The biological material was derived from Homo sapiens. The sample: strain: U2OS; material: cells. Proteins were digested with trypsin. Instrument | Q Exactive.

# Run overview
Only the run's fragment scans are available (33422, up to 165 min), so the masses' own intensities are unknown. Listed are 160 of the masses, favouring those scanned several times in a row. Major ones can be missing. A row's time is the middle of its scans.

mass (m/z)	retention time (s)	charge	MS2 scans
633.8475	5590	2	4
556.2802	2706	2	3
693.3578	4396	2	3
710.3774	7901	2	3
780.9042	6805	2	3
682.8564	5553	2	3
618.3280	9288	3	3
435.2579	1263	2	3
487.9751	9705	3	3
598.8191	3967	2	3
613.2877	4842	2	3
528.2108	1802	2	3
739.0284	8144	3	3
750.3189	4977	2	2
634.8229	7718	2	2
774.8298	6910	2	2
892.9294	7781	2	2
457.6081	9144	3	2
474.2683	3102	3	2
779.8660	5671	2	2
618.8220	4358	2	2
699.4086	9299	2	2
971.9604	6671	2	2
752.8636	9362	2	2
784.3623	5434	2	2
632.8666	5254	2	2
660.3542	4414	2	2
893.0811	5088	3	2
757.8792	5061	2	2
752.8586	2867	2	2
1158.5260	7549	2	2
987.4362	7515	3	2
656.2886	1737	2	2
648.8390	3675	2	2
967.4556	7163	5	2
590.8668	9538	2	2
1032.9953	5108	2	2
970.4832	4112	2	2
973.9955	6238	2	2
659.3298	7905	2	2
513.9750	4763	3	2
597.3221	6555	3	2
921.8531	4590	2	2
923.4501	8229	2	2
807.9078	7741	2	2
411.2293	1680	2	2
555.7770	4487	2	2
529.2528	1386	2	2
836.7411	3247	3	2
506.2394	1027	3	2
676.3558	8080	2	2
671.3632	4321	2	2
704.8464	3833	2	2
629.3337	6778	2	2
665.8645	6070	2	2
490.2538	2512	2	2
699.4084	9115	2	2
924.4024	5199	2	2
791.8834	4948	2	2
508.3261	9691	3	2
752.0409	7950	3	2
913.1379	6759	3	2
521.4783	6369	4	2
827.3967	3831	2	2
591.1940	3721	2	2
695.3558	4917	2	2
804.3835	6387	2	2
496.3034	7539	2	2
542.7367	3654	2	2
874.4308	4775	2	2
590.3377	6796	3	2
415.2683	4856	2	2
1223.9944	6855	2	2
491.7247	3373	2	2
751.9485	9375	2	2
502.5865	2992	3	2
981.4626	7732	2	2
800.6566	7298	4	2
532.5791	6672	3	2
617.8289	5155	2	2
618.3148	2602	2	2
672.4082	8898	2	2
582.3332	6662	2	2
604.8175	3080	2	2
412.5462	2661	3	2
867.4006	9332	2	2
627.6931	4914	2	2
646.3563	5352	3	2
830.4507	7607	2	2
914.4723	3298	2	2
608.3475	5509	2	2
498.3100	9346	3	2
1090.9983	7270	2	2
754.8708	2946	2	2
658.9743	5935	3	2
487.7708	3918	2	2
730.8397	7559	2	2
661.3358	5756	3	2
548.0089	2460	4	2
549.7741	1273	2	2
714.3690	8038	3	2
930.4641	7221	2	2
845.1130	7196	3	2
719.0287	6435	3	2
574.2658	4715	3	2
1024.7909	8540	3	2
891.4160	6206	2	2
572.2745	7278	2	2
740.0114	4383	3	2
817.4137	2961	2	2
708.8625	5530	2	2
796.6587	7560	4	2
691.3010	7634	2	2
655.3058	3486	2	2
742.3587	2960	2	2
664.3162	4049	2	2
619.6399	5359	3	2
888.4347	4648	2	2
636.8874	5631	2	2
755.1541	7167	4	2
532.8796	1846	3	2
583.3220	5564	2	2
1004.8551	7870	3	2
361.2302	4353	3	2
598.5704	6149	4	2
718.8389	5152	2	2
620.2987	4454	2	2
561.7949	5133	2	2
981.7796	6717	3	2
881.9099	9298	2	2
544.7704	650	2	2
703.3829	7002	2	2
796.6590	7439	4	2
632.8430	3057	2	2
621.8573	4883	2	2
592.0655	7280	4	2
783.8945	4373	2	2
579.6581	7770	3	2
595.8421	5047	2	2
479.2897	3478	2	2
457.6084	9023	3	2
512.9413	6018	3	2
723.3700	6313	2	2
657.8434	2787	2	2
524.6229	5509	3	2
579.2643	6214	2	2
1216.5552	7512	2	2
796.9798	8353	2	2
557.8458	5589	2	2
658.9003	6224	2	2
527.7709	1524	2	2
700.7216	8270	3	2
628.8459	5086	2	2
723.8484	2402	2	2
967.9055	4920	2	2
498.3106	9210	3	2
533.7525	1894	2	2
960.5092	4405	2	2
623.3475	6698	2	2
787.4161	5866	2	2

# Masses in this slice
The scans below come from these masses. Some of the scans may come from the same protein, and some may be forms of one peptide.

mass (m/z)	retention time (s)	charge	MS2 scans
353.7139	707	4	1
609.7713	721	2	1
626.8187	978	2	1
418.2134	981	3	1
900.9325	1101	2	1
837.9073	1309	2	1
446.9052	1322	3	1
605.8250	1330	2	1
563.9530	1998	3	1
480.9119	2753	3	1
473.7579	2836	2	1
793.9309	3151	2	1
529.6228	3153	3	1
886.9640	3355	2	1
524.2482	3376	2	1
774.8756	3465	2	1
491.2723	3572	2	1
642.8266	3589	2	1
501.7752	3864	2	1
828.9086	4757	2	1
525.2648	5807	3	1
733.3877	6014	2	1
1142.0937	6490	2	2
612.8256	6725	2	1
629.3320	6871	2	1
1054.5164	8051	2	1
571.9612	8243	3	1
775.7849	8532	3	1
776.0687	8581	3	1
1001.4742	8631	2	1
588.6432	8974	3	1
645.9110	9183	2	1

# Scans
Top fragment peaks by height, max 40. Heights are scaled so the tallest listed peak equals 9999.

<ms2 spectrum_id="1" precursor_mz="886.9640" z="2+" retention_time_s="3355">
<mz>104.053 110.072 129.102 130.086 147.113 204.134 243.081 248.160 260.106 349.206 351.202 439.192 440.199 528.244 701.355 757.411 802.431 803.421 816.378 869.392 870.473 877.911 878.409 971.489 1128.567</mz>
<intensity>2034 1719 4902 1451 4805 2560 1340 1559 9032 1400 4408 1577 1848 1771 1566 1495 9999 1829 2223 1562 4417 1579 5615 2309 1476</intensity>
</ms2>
Peak assignments: 147.11 y1+, 248.16 y2+, 349.21 y3+, 802.43 y8+, 757.41 y16++, 260.11 b2+, 971.49 b10+, 129.10 y1-H2O+, 130.09 y1-NH3+, 243.08 b2-NH3+, 104.05 imm. M
Rank 1: MQVGGDGVKVPGIDATTK (fairly confident, 90%)

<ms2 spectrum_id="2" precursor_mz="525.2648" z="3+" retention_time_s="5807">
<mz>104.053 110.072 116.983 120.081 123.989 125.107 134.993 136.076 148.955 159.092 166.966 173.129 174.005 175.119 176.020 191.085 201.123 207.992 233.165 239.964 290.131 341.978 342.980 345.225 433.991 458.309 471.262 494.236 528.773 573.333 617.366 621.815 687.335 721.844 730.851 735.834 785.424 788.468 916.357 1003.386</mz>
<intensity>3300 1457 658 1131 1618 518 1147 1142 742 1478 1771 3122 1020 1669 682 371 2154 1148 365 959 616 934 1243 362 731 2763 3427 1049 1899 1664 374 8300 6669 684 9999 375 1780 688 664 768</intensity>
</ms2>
Peak assignments: 175.12 y1+, 345.23 y3+, 458.31 y4+, 573.33 y5+, 785.42 y7+, 471.26 y8++, 528.77 y9++, 621.82 y10++, 687.34 y11++, 730.85 y12++, 201.12 b2+, 721.84 y12-H2O++, 173.13 a2+, 104.05 imm. M, 159.09 imm. W
Rank 1: LSMWDRPDDLIGR (confident, 99%)

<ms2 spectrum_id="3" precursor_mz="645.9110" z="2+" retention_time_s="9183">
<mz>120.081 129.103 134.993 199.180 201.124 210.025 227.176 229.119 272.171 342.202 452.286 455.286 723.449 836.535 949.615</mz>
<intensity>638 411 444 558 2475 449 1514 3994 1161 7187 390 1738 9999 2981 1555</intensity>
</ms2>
Peak assignments: 272.17 y2+, 723.45 y6+, 836.54 y7+, 949.62 y8+, 229.12 b2+, 342.20 b3+, 455.29 b4+, 201.12 a2+, 199.18 internal IL-CO, 227.18 internal IL, 452.29 internal LPLQ
Rank 1: DILLLPLQLPR (confident, 99%)

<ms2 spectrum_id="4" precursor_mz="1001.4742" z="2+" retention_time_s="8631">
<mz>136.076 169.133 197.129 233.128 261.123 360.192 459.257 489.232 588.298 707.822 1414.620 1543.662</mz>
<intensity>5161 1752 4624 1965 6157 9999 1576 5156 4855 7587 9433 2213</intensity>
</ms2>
Peak assignments: 1414.62 y11+, 707.82 y11++, 1543.66 y12+, 197.13 b2+, 360.19 b3+, 459.26 b4+, 588.30 b5+, 169.13 a2+, 233.13 internal PY-CO, 261.12 internal PY, 489.23 internal PYVE, 136.08 imm. Y
Rank 1: VPYVEPPEYEFFWGSR (fairly confident, 90%)

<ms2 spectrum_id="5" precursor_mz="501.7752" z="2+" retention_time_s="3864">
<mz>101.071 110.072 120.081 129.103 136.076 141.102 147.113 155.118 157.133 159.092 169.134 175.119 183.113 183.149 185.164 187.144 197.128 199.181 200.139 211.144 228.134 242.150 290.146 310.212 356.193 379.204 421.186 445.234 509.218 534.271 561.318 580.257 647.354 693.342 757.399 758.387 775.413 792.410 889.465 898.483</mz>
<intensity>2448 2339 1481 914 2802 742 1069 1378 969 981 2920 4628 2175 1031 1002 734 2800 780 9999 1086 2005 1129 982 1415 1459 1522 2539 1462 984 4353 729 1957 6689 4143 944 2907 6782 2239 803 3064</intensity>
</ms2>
Peak assignments: 175.12 y1+, 290.15 y2+, 421.19 y3+, 534.27 y4+, 647.35 y5+, 775.41 y6+, 228.13 b2+, 356.19 b3+, 757.40 y6-H2O+, 758.39 y6-NH3+, 379.20 y6-H2O++, 200.14 a2+, 242.15 internal LQ, 101.07 imm. Q
Rank 1: NLQLLMDR (confident, 99%)

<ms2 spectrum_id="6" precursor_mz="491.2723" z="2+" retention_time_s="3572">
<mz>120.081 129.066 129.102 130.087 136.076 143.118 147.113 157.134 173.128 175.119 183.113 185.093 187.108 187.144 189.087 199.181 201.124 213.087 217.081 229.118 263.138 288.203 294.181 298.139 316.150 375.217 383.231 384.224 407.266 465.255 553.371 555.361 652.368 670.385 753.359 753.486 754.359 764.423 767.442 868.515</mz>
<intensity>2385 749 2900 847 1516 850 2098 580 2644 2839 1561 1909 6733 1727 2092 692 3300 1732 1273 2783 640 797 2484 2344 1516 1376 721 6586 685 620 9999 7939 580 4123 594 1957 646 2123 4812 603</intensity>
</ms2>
Peak assignments: 175.12 y1+, 288.20 y2+, 555.36 y5+, 670.39 y6+, 767.44 y7+, 384.22 y7++, 375.22 y7-H2O++, 187.11 a2+
Rank 1: DVPDGPLLR (confident, 99%)

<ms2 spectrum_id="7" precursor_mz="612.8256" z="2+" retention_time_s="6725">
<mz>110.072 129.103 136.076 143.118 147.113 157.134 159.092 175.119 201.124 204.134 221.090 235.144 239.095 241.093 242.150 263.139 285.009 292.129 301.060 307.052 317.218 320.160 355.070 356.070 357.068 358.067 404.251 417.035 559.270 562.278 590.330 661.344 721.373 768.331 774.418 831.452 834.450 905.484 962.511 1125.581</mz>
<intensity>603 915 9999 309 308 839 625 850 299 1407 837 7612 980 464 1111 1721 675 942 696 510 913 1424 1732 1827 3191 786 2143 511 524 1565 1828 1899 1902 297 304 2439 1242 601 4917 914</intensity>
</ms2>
Peak assignments: 147.11 y1+, 204.13 y2+, 317.22 y3+, 404.25 y4+, 590.33 y5+, 721.37 y6+, 834.45 y7+, 905.48 y8+, 962.51 y9+, 1125.58 y10+, 263.14 b2+, 320.16 b3+, 129.10 y1-H2O+, 235.14 a2+, 201.12 internal SL, 221.09 internal YG, 242.15 internal GAL, 292.13 internal YGA, 136.08 imm. Y, 159.09 imm. W
Rank 1: VYGALMWSLGK (confident, 99%)

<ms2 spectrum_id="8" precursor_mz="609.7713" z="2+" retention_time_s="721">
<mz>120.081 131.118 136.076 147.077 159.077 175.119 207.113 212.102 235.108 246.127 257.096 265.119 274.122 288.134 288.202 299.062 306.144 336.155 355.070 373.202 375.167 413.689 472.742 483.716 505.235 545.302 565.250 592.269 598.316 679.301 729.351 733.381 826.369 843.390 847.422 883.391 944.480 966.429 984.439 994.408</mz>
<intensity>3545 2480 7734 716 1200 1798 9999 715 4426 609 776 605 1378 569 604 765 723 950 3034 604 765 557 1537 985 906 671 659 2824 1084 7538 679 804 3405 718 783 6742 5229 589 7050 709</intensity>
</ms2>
Peak assignments: 175.12 y1+, 505.24 y4+, 592.27 y5+, 679.30 y6+, 826.37 y7+, 413.69 y7++, 883.39 y8+, 984.44 y9+, 235.11 b2+, 336.16 b3+, 966.43 y9-H2O+, 483.72 y9-H2O++, 565.25 y10-H2O++, 375.17 b4-H2O+, 207.11 a2+, 159.08 internal TG, 265.12 internal YT, 288.13 internal TGF-H2O, 306.14 internal TGF, 120.08 imm. F, 136.08 imm. Y
Rank 1: AYTGFSSNSER (confident, 99%)
Apparently also in the isolation window: LC[Carbamidomethyl]PNSTGAEIR [z=2] - 274.12 b2+, 288.20 y2+, 545.30 y5+, 733.38 y7+, 847.42 y8+, 944.48 y9+

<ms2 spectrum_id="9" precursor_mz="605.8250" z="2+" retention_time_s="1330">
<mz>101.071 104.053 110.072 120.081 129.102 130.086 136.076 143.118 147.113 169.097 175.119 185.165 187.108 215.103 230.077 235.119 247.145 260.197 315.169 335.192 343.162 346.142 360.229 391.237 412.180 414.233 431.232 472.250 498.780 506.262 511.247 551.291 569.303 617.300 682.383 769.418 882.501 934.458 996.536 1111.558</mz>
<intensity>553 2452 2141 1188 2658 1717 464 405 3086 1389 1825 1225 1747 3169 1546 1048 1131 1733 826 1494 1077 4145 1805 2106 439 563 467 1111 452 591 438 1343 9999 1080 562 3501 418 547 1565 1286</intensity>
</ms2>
Peak assignments: 147.11 y1+, 335.19 y3+, 472.25 y4+, 569.30 y5+, 682.38 y6+, 769.42 y7+, 882.50 y8+, 996.54 y10+, 498.78 y10++, 1111.56 y11+, 215.10 b2+, 129.10 y1-H2O+, 130.09 y1-NH3+, 551.29 y5-H2O+, 511.25 b6-H2O+, 187.11 a2+, 230.08 internal DGG, 235.12 internal PH, 343.16 internal DGGL, 110.07 imm. H
Rank 1: VDGGLSIPHSTK (confident, 99%)

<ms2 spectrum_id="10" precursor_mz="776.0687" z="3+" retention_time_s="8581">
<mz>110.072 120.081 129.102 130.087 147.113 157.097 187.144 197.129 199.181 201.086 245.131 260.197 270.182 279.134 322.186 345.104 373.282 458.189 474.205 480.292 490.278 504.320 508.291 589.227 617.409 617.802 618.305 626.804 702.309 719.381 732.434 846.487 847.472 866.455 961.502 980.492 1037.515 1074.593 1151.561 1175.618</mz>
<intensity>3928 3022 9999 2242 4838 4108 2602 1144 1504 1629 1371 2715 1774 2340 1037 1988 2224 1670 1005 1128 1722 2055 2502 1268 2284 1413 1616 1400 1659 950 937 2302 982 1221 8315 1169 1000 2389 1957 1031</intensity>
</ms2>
Peak assignments: 147.11 y1+, 260.20 y2+, 373.28 y3+, 187.14 y3++, 504.32 y4+, 617.41 y5+, 732.43 y6+, 846.49 y7+, 961.50 y8+, 1074.59 y9+, 1175.62 y10+, 157.10 b1+, 270.18 b2+, 508.29 b4+, 719.38 b6+, 866.46 b7+, 980.49 b8+, 1037.52 b9+, 1151.56 b10+, 626.80 b11++, 130.09 y1-NH3+, 490.28 b4-H2O+, 617.80 b11-H2O++, 618.31 b11-NH3++, 129.10 a1+, 480.29 a4+, 245.13 internal IM, 345.10 internal DND, 458.19 internal LDND, 474.21 internal NDIM, 110.07 imm. H, 120.08 imm. F
Rank 1: [Carbamyl]-IITHPNFNGNTLDNDIMLIK (fairly confident, 90%)

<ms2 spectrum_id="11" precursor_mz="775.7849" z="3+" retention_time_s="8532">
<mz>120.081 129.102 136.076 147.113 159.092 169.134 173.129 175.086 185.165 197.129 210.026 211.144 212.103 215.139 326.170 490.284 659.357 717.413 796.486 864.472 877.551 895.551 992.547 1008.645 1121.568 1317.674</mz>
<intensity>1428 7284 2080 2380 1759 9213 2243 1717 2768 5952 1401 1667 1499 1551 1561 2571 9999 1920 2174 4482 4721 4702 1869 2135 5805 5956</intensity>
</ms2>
Peak assignments: 147.11 y1+, 490.28 y4+, 717.41 y6+, 864.47 y7+, 992.55 y8+, 1121.57 y9+, 659.36 y11++, 895.55 b9+, 1008.65 b10+, 129.10 y1-H2O+, 211.14 b4-NH3++, 877.55 b9-H2O+, 185.17 a2+, 169.13 internal PV-CO, 197.13 internal PV, 215.14 internal TL, 326.17 internal PVE, 120.08 imm. F
Rank 1: VLKPLLSGSIPVEQFVQTLEK (fairly confident, 90%)

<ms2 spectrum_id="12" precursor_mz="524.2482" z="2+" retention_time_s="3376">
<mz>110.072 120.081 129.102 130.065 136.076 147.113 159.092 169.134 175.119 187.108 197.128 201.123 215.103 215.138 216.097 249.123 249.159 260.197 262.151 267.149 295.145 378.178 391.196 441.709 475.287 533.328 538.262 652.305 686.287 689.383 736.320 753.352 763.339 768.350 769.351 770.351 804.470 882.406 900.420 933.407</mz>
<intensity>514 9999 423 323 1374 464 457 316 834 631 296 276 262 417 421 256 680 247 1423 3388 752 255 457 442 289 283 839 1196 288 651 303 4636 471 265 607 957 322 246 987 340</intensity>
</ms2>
Peak assignments: 175.12 y1+, 262.15 y2+, 391.20 y3+, 538.26 y4+, 652.31 y5+, 753.35 y6+, 900.42 y7+, 295.15 b2+, 736.32 y6-NH3+, 882.41 y7-H2O+, 441.71 y7-H2O++, 378.18 b3-H2O+, 267.15 a2+, 216.10 internal TN, 249.12 internal FT, 120.08 imm. F
Rank 1: FFTNFESR (confident, 99%)

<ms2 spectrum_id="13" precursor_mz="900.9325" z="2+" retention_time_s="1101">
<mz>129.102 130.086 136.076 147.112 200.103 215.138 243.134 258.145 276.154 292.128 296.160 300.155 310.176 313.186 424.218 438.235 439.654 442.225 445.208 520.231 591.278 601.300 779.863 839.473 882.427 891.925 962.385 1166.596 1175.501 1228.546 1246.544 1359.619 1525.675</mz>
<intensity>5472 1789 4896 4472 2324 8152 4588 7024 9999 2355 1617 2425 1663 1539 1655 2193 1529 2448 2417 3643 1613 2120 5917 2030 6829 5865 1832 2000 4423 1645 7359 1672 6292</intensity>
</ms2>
Peak assignments: 147.11 y1+, 276.15 y2+, 520.23 y4+, 962.39 y8+, 1175.50 y10+, 1246.54 y11+, 1359.62 y12+, 779.86 y14++, 243.13 b2+, 442.23 b4+, 839.47 b8+, 1166.60 b11+, 1525.68 b14+, 129.10 y1-H2O+, 130.09 y1-NH3+, 258.15 y2-H2O+, 1228.55 y11-H2O+, 296.16 b3-H2O+, 424.22 b4-H2O+, 215.14 a2+, 891.93 parent-H2O++, 200.10 internal AQ, 313.19 internal LAQ
Rank 1: ELAQIAGRPTEDEDEK (confident, 99%)

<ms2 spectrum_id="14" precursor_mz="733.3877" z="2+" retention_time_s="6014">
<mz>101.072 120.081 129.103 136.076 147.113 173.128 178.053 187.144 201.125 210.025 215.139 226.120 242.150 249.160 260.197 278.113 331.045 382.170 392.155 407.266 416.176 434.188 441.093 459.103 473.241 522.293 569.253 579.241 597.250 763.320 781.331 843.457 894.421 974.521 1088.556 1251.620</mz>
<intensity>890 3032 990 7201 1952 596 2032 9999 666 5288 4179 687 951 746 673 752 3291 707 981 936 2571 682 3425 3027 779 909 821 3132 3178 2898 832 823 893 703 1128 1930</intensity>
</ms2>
Peak assignments: 147.11 y1+, 260.20 y2+, 407.27 y3+, 522.29 y4+, 974.52 y8+, 1251.62 y10+, 215.14 b2+, 129.10 y1-H2O+, 843.46 y7-NH3+, 187.14 a2+, 226.12 internal QP, 278.11 internal YN, 392.16 internal YNN, 473.24 internal PIDF, 101.07 imm. Q, 120.08 imm. F, 136.08 imm. Y
Rank 1: TLYNNQPIDFLK (confident, 99%)

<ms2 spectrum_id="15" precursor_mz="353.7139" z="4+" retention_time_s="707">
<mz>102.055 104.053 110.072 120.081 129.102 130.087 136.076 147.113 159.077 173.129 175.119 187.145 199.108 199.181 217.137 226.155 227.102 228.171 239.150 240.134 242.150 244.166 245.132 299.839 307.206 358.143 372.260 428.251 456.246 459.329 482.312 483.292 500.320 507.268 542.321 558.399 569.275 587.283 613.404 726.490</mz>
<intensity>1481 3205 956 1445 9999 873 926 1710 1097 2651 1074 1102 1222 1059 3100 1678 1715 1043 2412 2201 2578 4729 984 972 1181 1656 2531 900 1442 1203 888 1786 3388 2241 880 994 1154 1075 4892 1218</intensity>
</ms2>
Peak assignments: 147.11 y1+, 244.17 y2+, 372.26 y3+, 500.32 y4+, 613.40 y5+, 307.21 y5++, 726.49 y6+, 542.32 y9++, 228.17 b2+, 129.10 y1-H2O+, 130.09 y1-NH3+, 226.16 y2-H2O+, 482.31 y4-H2O+, 483.29 y4-NH3+, 242.15 y4-NH3++, 358.14 internal PEM, 456.25 internal KTPE, 102.06 imm. E, 104.05 imm. M
Rank 1: VKTPEMIIQKPK (confident, 99%)

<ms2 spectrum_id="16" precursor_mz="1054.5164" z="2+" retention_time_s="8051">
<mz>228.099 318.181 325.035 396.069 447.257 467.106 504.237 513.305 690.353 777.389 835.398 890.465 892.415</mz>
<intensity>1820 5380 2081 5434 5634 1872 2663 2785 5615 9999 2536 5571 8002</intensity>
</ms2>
Peak assignments: 504.24 y4+, 835.40 y7+, 892.42 y8+, 318.18 b3+
Rank 1: FGLLDQDLSNIGPAYDNQK (tentative, 60%)

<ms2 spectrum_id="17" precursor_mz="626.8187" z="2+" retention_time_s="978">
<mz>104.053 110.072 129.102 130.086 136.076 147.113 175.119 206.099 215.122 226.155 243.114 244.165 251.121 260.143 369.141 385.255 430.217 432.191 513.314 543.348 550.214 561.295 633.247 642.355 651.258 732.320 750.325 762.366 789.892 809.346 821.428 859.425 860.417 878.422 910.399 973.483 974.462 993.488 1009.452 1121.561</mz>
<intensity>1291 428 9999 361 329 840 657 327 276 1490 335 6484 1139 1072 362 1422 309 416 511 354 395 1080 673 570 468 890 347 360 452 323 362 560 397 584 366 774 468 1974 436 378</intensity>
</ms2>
Peak assignments: 147.11 y1+, 244.17 y2+, 543.35 y5+, 821.43 y7+, 993.49 y9+, 561.30 y10++, 260.14 b2+, 432.19 b4+, 809.35 b7+, 910.40 b8+, 1009.45 b9+, 129.10 y1-H2O+, 130.09 y1-NH3+, 226.16 y2-H2O+, 243.11 b2-NH3+, 104.05 imm. M, 136.08 imm. Y
Rank 1: MKGDYDVTVPK (confident, 99%)

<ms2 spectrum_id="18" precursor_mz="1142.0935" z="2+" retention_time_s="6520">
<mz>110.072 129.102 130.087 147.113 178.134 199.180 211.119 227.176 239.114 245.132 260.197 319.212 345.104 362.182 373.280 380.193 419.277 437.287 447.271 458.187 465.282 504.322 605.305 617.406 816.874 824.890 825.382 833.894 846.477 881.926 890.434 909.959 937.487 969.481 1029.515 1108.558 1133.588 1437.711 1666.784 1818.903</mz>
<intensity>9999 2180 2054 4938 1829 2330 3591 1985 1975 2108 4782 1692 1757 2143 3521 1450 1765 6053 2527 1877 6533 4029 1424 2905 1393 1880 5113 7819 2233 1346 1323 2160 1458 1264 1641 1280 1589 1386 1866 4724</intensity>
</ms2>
Against scan 10, this peptide measures about 43.01 Da lighter. Shared peaks include that scan's y1+, y2+, y3+, y4+, y5+ and y7+. Shifted by that mass, divided by the ion's charge: scan 10's b2+ to 227.18, b4+ to 465.28, b8+ to 937.49, b10+ to 1108.56, b11++ to 605.31.
Peak assignments: 147.11 y1+, 260.20 y2+, 373.28 y3+, 504.32 y4+, 617.41 y5+, 846.48 y7+, 1818.90 y16+, 909.96 y16++, 227.18 b2+, 465.28 b4+, 937.49 b8+, 1108.56 b10+, 605.31 b11++, 1437.71 b13+, 1666.78 b15+, 833.89 b15++, 890.43 b16++, 129.10 y1-H2O+, 130.09 y1-NH3+, 969.48 y17-H2O++, 447.27 b4-H2O+, 824.89 b15-H2O++, 825.38 b15-NH3++, 881.93 b16-NH3++, 199.18 a2+, 437.29 a4+, 1133.59 parent-NH3++, 211.12 internal TH-CO, 239.11 internal TH, 245.13 internal IM, 345.10 internal DND, 458.19 internal LDND, 110.07 imm. H
Rank 1: IITHPNFNGNTLDNDIMLIK (confident, 99%)

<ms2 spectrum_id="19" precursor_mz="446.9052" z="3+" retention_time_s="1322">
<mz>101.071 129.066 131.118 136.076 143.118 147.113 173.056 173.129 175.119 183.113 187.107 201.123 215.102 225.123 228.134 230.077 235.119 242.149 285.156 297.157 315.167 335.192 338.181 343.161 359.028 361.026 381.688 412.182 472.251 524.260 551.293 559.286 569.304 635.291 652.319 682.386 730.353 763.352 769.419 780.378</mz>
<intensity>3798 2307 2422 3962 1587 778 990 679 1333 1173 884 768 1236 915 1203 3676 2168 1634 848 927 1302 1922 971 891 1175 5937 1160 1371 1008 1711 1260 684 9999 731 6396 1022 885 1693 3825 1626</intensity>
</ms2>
Against scan 9, the neutral mass is about 128.06 Da heavier. Shared peaks include scan 9's y1+, y3+, y4+, y5+, y6+ and y7+. Moved by the same mass: scan 9's b2+ to 343.16 (b4+ here).
Peak assignments: 147.11 y1+, 335.19 y3+, 472.25 y4+, 569.30 y5+, 285.16 y5++, 682.39 y6+, 769.42 y7+, 129.07 b2+, 228.13 b3+, 343.16 b4+, 551.29 y5-H2O+, 101.07 a2+, 315.17 a4+, 230.08 internal DGG
Rank 1: GAVDGGLSIPHSTK (confident, 99%)

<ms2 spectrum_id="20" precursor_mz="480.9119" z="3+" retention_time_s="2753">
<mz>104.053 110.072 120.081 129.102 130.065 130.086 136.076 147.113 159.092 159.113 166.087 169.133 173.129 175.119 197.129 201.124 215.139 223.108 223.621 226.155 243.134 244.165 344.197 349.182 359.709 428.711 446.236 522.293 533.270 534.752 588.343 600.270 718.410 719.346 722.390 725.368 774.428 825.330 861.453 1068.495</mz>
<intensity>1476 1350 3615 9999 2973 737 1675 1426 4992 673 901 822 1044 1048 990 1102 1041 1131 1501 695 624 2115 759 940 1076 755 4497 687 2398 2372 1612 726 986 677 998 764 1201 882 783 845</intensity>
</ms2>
Peak assignments: 147.11 y1+, 244.17 y2+, 725.37 y6+, 428.71 y7++, 1068.50 y9+, 534.75 y9++, 600.27 y10++, 129.10 y1-H2O+, 130.09 y1-NH3+, 226.16 y2-H2O+, 104.05 imm. M, 110.07 imm. H
Rank 1: LKMPDMHVNMPK (confident, 99%)

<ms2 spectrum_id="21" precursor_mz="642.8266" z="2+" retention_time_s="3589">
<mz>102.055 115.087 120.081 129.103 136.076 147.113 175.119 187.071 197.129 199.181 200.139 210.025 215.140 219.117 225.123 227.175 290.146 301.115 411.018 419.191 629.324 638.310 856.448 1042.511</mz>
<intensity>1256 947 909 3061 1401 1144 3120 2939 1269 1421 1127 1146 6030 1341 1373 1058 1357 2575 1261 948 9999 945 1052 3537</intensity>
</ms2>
Peak assignments: 175.12 y1+, 290.15 y2+, 419.19 y3+, 629.32 y5+, 856.45 y7+, 1042.51 y9+, 225.12 b2-H2O+, 638.31 b6-H2O+, 102.06 a1+, 215.14 a2+, 187.07 internal GE, 301.12 internal GEN
Rank 1: ELGENLPIEDR (confident, 99%)

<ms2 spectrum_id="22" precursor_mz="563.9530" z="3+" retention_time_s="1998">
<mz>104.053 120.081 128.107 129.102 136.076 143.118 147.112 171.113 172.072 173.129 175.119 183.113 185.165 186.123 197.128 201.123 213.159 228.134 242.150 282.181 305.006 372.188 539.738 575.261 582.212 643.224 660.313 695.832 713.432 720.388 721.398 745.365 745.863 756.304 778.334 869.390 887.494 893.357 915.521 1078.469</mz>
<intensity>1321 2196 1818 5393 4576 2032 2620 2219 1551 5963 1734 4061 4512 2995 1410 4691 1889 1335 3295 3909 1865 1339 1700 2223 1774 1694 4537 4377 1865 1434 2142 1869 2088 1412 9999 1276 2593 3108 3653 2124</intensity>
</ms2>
Peak assignments: 147.11 y1+, 660.31 y12++, 695.83 y13++, 213.16 b2+, 129.10 y1-H2O+, 282.18 b3-H2O+, 185.17 a2+, 104.05 imm. M
Rank 1: VISALAEM[Oxidation]DSGPNKNK (fairly confident, 90%)

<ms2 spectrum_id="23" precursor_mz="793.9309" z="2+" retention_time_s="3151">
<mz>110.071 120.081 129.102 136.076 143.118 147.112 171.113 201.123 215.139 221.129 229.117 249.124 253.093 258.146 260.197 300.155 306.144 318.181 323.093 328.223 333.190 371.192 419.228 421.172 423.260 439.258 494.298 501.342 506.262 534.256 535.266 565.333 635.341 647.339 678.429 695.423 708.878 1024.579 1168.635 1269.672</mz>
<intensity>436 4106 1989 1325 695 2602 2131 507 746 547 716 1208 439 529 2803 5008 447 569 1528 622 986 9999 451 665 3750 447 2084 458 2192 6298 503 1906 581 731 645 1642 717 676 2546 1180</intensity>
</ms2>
Peak assignments: 147.11 y1+, 501.34 y4+, 695.42 y6+, 1024.58 y9+, 1168.64 y11+, 1269.67 y12+, 635.34 y12++, 708.88 y13++, 171.11 b2+, 318.18 b3+, 419.23 b4+, 129.10 y1-H2O+, 258.15 y2-NH3+, 143.12 a2+, 306.14 internal FTG, 110.07 imm. H, 120.08 imm. F
Rank 1: VAFTGSTEVGHLIQK (confident, 99%)

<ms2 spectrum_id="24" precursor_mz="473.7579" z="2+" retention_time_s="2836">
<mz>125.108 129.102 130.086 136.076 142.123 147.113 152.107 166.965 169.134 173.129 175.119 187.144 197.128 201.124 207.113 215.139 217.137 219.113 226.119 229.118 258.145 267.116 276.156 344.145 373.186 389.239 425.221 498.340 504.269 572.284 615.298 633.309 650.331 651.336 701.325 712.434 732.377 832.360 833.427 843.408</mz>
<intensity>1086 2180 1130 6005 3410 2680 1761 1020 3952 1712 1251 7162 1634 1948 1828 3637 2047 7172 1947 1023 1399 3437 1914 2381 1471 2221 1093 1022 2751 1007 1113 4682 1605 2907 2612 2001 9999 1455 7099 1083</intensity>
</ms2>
Peak assignments: 147.11 y1+, 276.16 y2+, 389.24 y3+, 504.27 y4+, 633.31 y5+, 732.38 y6+, 833.43 y7+, 215.14 b2+, 129.10 y1-H2O+, 130.09 y1-NH3+, 258.15 y2-H2O+, 615.30 y5-H2O+, 197.13 b2-H2O+, 187.14 a2+, 173.13 internal TV-CO, 201.12 internal TV, 229.12 internal VE, 344.15 internal VED
Rank 1: LTVEDLEK (confident, 99%)

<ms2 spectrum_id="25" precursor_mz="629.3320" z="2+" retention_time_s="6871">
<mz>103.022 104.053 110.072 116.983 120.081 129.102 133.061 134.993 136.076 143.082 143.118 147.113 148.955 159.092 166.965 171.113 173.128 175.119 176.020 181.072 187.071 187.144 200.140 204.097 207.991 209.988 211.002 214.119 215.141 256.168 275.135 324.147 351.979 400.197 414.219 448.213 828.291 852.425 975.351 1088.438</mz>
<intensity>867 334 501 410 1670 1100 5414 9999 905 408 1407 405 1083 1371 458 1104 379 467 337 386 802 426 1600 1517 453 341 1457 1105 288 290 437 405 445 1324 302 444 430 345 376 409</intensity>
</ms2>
Peak assignments: no assignments
Rank 1: not identified

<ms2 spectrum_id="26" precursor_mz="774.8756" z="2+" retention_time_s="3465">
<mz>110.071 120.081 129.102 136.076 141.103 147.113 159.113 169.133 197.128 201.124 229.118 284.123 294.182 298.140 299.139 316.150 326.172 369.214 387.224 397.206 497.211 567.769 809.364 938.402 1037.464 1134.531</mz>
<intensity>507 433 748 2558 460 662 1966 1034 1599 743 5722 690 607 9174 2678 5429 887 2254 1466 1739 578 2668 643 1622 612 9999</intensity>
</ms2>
Peak assignments: 147.11 y1+, 294.18 y2+, 809.36 y6+, 938.40 y7+, 1037.46 y8+, 1134.53 y9+, 567.77 y9++, 229.12 b2+, 316.15 b3+, 129.10 y1-H2O+, 298.14 b3-H2O+, 397.21 b4-H2O+, 201.12 a2+, 169.13 internal VP-CO, 197.13 internal VP, 326.17 internal PVE, 120.08 imm. F
Rank 1: LDSVPVEEQEEFK (confident, 99%)

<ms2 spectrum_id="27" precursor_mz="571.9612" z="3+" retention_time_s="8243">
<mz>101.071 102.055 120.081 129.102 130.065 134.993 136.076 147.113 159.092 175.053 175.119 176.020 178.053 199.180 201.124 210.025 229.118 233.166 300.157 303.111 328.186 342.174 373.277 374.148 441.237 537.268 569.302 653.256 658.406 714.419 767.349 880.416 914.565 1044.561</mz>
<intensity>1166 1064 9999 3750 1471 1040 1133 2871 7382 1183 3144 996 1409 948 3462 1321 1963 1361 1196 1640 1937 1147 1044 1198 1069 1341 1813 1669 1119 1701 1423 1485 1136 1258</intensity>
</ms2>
Peak assignments: no assignments
Rank 1: unknown

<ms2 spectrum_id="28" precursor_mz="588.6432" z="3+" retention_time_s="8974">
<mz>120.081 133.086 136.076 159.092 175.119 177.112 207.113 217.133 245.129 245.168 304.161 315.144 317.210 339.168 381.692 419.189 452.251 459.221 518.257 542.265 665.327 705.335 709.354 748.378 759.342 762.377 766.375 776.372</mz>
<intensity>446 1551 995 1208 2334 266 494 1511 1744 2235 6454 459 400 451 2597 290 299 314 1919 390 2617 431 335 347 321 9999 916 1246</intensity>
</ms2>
Peak assignments: 175.12 y1+, 304.16 y2+, 419.19 y3+, 518.26 y4+, 665.33 y5+, 762.38 y6+, 381.69 y6++, 705.34 b6+, 776.37 b7+, 759.34 b7-NH3+, 207.11 a2+, 748.38 a7+, 217.13 internal PF-CO, 245.13 internal PF, 315.14 internal WQ, 459.22 internal PFVD, 120.08 imm. F, 136.08 imm. Y, 159.09 imm. W
Rank 1: YAWQGVALLPFVDER (confident, 99%)

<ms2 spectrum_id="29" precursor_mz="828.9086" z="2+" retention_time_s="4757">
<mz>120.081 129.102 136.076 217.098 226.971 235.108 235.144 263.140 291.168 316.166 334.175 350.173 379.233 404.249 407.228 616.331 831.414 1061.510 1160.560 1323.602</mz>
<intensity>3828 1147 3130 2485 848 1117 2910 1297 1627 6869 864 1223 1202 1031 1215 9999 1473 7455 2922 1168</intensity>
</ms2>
Peak assignments: 291.17 y3+, 404.25 y4+, 616.33 y6+, 831.41 y8+, 1061.51 y10+, 1160.56 y11+, 235.11 b2+, 334.18 b3+, 129.10 y1-H2O+, 217.10 b2-H2O+, 316.17 b3-H2O+, 235.14 internal VY-CO, 263.14 internal VY, 350.17 internal SVY, 120.08 imm. F, 136.08 imm. Y
Rank 1: FSVYVTESQPDLSGK (confident, 99%)

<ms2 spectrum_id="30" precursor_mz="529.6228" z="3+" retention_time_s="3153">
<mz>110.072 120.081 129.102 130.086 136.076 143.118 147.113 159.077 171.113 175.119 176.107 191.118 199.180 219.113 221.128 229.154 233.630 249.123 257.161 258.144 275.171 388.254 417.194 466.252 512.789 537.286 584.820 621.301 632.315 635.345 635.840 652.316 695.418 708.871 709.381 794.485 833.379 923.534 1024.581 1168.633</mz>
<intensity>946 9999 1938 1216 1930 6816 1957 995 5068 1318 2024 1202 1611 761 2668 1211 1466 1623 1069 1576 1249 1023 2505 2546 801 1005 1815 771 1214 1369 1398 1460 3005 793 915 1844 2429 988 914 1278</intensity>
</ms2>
Same neutral mass as scan 23, in a different charge state and at about the same time. Recurring here: scan 23's b2+, y1+, y6+, y9+, y11+, y12++ and y13++.
Peak assignments: 147.11 y1+, 275.17 y2+, 388.25 y3+, 695.42 y6+, 794.49 y7+, 923.53 y8+, 1024.58 y9+, 512.79 y9++, 1168.63 y11+, 584.82 y11++, 635.35 y12++, 708.87 y13++, 171.11 b2+, 129.10 y1-H2O+, 130.09 y1-NH3+, 257.16 y2-H2O+, 258.14 y2-NH3+, 143.12 a2+, 159.08 internal TG, 191.12 internal AF-CO, 219.11 internal AF, 221.13 internal FT-CO, 249.12 internal FT, 110.07 imm. H, 120.08 imm. F
Rank 1: VAFTGSTEVGHLIQK (confident, 99%)

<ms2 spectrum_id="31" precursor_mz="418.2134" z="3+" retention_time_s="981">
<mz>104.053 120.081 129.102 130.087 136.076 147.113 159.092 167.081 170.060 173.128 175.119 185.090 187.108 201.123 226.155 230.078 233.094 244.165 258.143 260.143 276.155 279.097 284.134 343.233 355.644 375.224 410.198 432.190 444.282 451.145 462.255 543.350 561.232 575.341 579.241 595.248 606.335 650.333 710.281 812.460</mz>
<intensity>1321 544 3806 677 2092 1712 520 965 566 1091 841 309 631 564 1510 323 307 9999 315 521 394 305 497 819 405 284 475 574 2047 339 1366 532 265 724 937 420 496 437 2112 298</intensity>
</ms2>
Same neutral mass as scan 17, at another charge and at about the same time. Recurring here: scan 17's b2+, b4+, y1+, y2+ and y5+.
Peak assignments: 147.11 y1+, 244.17 y2+, 343.23 y3+, 444.28 y4+, 543.35 y5+, 260.14 b2+, 432.19 b4+, 595.25 b5+, 710.28 b6+, 355.64 b6++, 129.10 y1-H2O+, 130.09 y1-NH3+, 226.16 y2-H2O+, 173.13 internal VT-CO, 201.12 internal VT, 279.10 internal DY, 451.15 internal GDYD, 104.05 imm. M, 136.08 imm. Y
Rank 1: MKGDYDVTVPK (confident, 99%)

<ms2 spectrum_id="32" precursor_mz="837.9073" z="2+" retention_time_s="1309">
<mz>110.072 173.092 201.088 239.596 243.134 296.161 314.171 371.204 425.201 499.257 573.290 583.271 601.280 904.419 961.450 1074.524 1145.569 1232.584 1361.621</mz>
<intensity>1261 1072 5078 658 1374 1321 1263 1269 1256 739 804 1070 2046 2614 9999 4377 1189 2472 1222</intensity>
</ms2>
Peak assignments: 371.20 y3+, 499.26 y4+, 904.42 y8+, 961.45 y9+, 1074.52 y10+, 1145.57 y11+, 573.29 y11++, 1232.58 y12+, 1361.62 y13+, 201.09 b2+, 314.17 b3+, 601.28 b6+, 296.16 b3-H2O+, 425.20 b4-H2O+, 583.27 b6-H2O+, 173.09 a2+, 243.13 internal IE, 110.07 imm. H
Rank 1: EAIESAIGGNAYQHSK (confident, 99%)

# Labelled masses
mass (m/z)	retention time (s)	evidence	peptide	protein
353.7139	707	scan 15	VKTPEMIIQKPK	AHNAK
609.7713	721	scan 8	AYTGFSSNSER	PPM1G
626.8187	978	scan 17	MKGDYDVTVPK	AHNAK
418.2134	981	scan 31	MKGDYDVTVPK	AHNAK
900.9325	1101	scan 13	ELAQIAGRPTEDEDEK	PPM1G
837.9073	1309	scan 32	EAIESAIGGNAYQHSK	DYNLT1
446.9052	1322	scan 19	GAVDGGLSIPHSTK	RPL5
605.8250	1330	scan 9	VDGGLSIPHSTK	RPL5
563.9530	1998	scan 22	VISALAEM[Oxidation]DSGPNKNK	KIF1A
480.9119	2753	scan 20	LKMPDMHVNMPK	AHNAK
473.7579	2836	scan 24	LTVEDLEK	MAPRE1
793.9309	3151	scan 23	VAFTGSTEVGHLIQK	ALDH1B1
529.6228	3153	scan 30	VAFTGSTEVGHLIQK	ALDH1B1
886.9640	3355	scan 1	MQVGGDGVKVPGIDATTK	AHNAK
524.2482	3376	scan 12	FFTNFESR	PNPO
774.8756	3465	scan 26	LDSVPVEEQEEFK	NUF2
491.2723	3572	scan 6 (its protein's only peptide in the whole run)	DVPDGPLLR	BCAR1 (rests on one peptide)
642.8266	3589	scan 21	ELGENLPIEDR	PPP2R1B
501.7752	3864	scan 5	NLQLLMDR	EIF3H
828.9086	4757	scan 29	FSVYVTESQPDLSGK	EIF2B1
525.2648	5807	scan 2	LSMWDRPDDLIGR	TCERG1
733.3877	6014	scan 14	TLYNNQPIDFLK	BLMH
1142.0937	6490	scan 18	IITHPNFNGNTLDNDIMLIK	Trypsin (P00761) of Sus scrofa, a contaminant
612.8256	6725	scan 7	VYGALMWSLGK	EHD1 (or a close relative)
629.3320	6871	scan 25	unknown	-
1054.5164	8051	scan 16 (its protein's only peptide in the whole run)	FGLLDQDLSNIGPAYDNQK (uncertain)	ASH2L, if the peptide is right (rests on one peptide)
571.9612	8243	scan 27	unknown	-
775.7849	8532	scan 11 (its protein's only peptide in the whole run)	VLKPLLSGSIPVEQFVQTLEK	INTS9 (rests on one peptide)
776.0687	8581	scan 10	[Carbamyl]-IITHPNFNGNTLDNDIMLIK	Trypsin (P00761) of Sus scrofa, a contaminant
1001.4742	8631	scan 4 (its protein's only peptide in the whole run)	VPYVEPPEYEFFWGSR	NDN (rests on one peptide)
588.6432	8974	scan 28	YAWQGVALLPFVDER	XRN2
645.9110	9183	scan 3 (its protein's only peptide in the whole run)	DILLLPLQLPR	RIN1 (rests on one peptide)

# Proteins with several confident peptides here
- Scans 1, 15, 17, 20 and 31: 4 peptides of Neuroblast differentiation-associated protein AHNAK (AHNAK, Q09666). These scans cover residues 488-499, 1465-1475, 3281-3292 and 5338-5355 of its 5890 residues.
- Scans 8 and 13: 2 peptides of Protein phosphatase 1G (PPM1G, O15355). These scans cover residues 113-128 and 210-220 of its 546 residues.
- Scans 9 and 19: 2 peptides of Large ribosomal subunit protein uL18 (RPL5, P46777). These scans cover residues 165-178 of its 297 residues.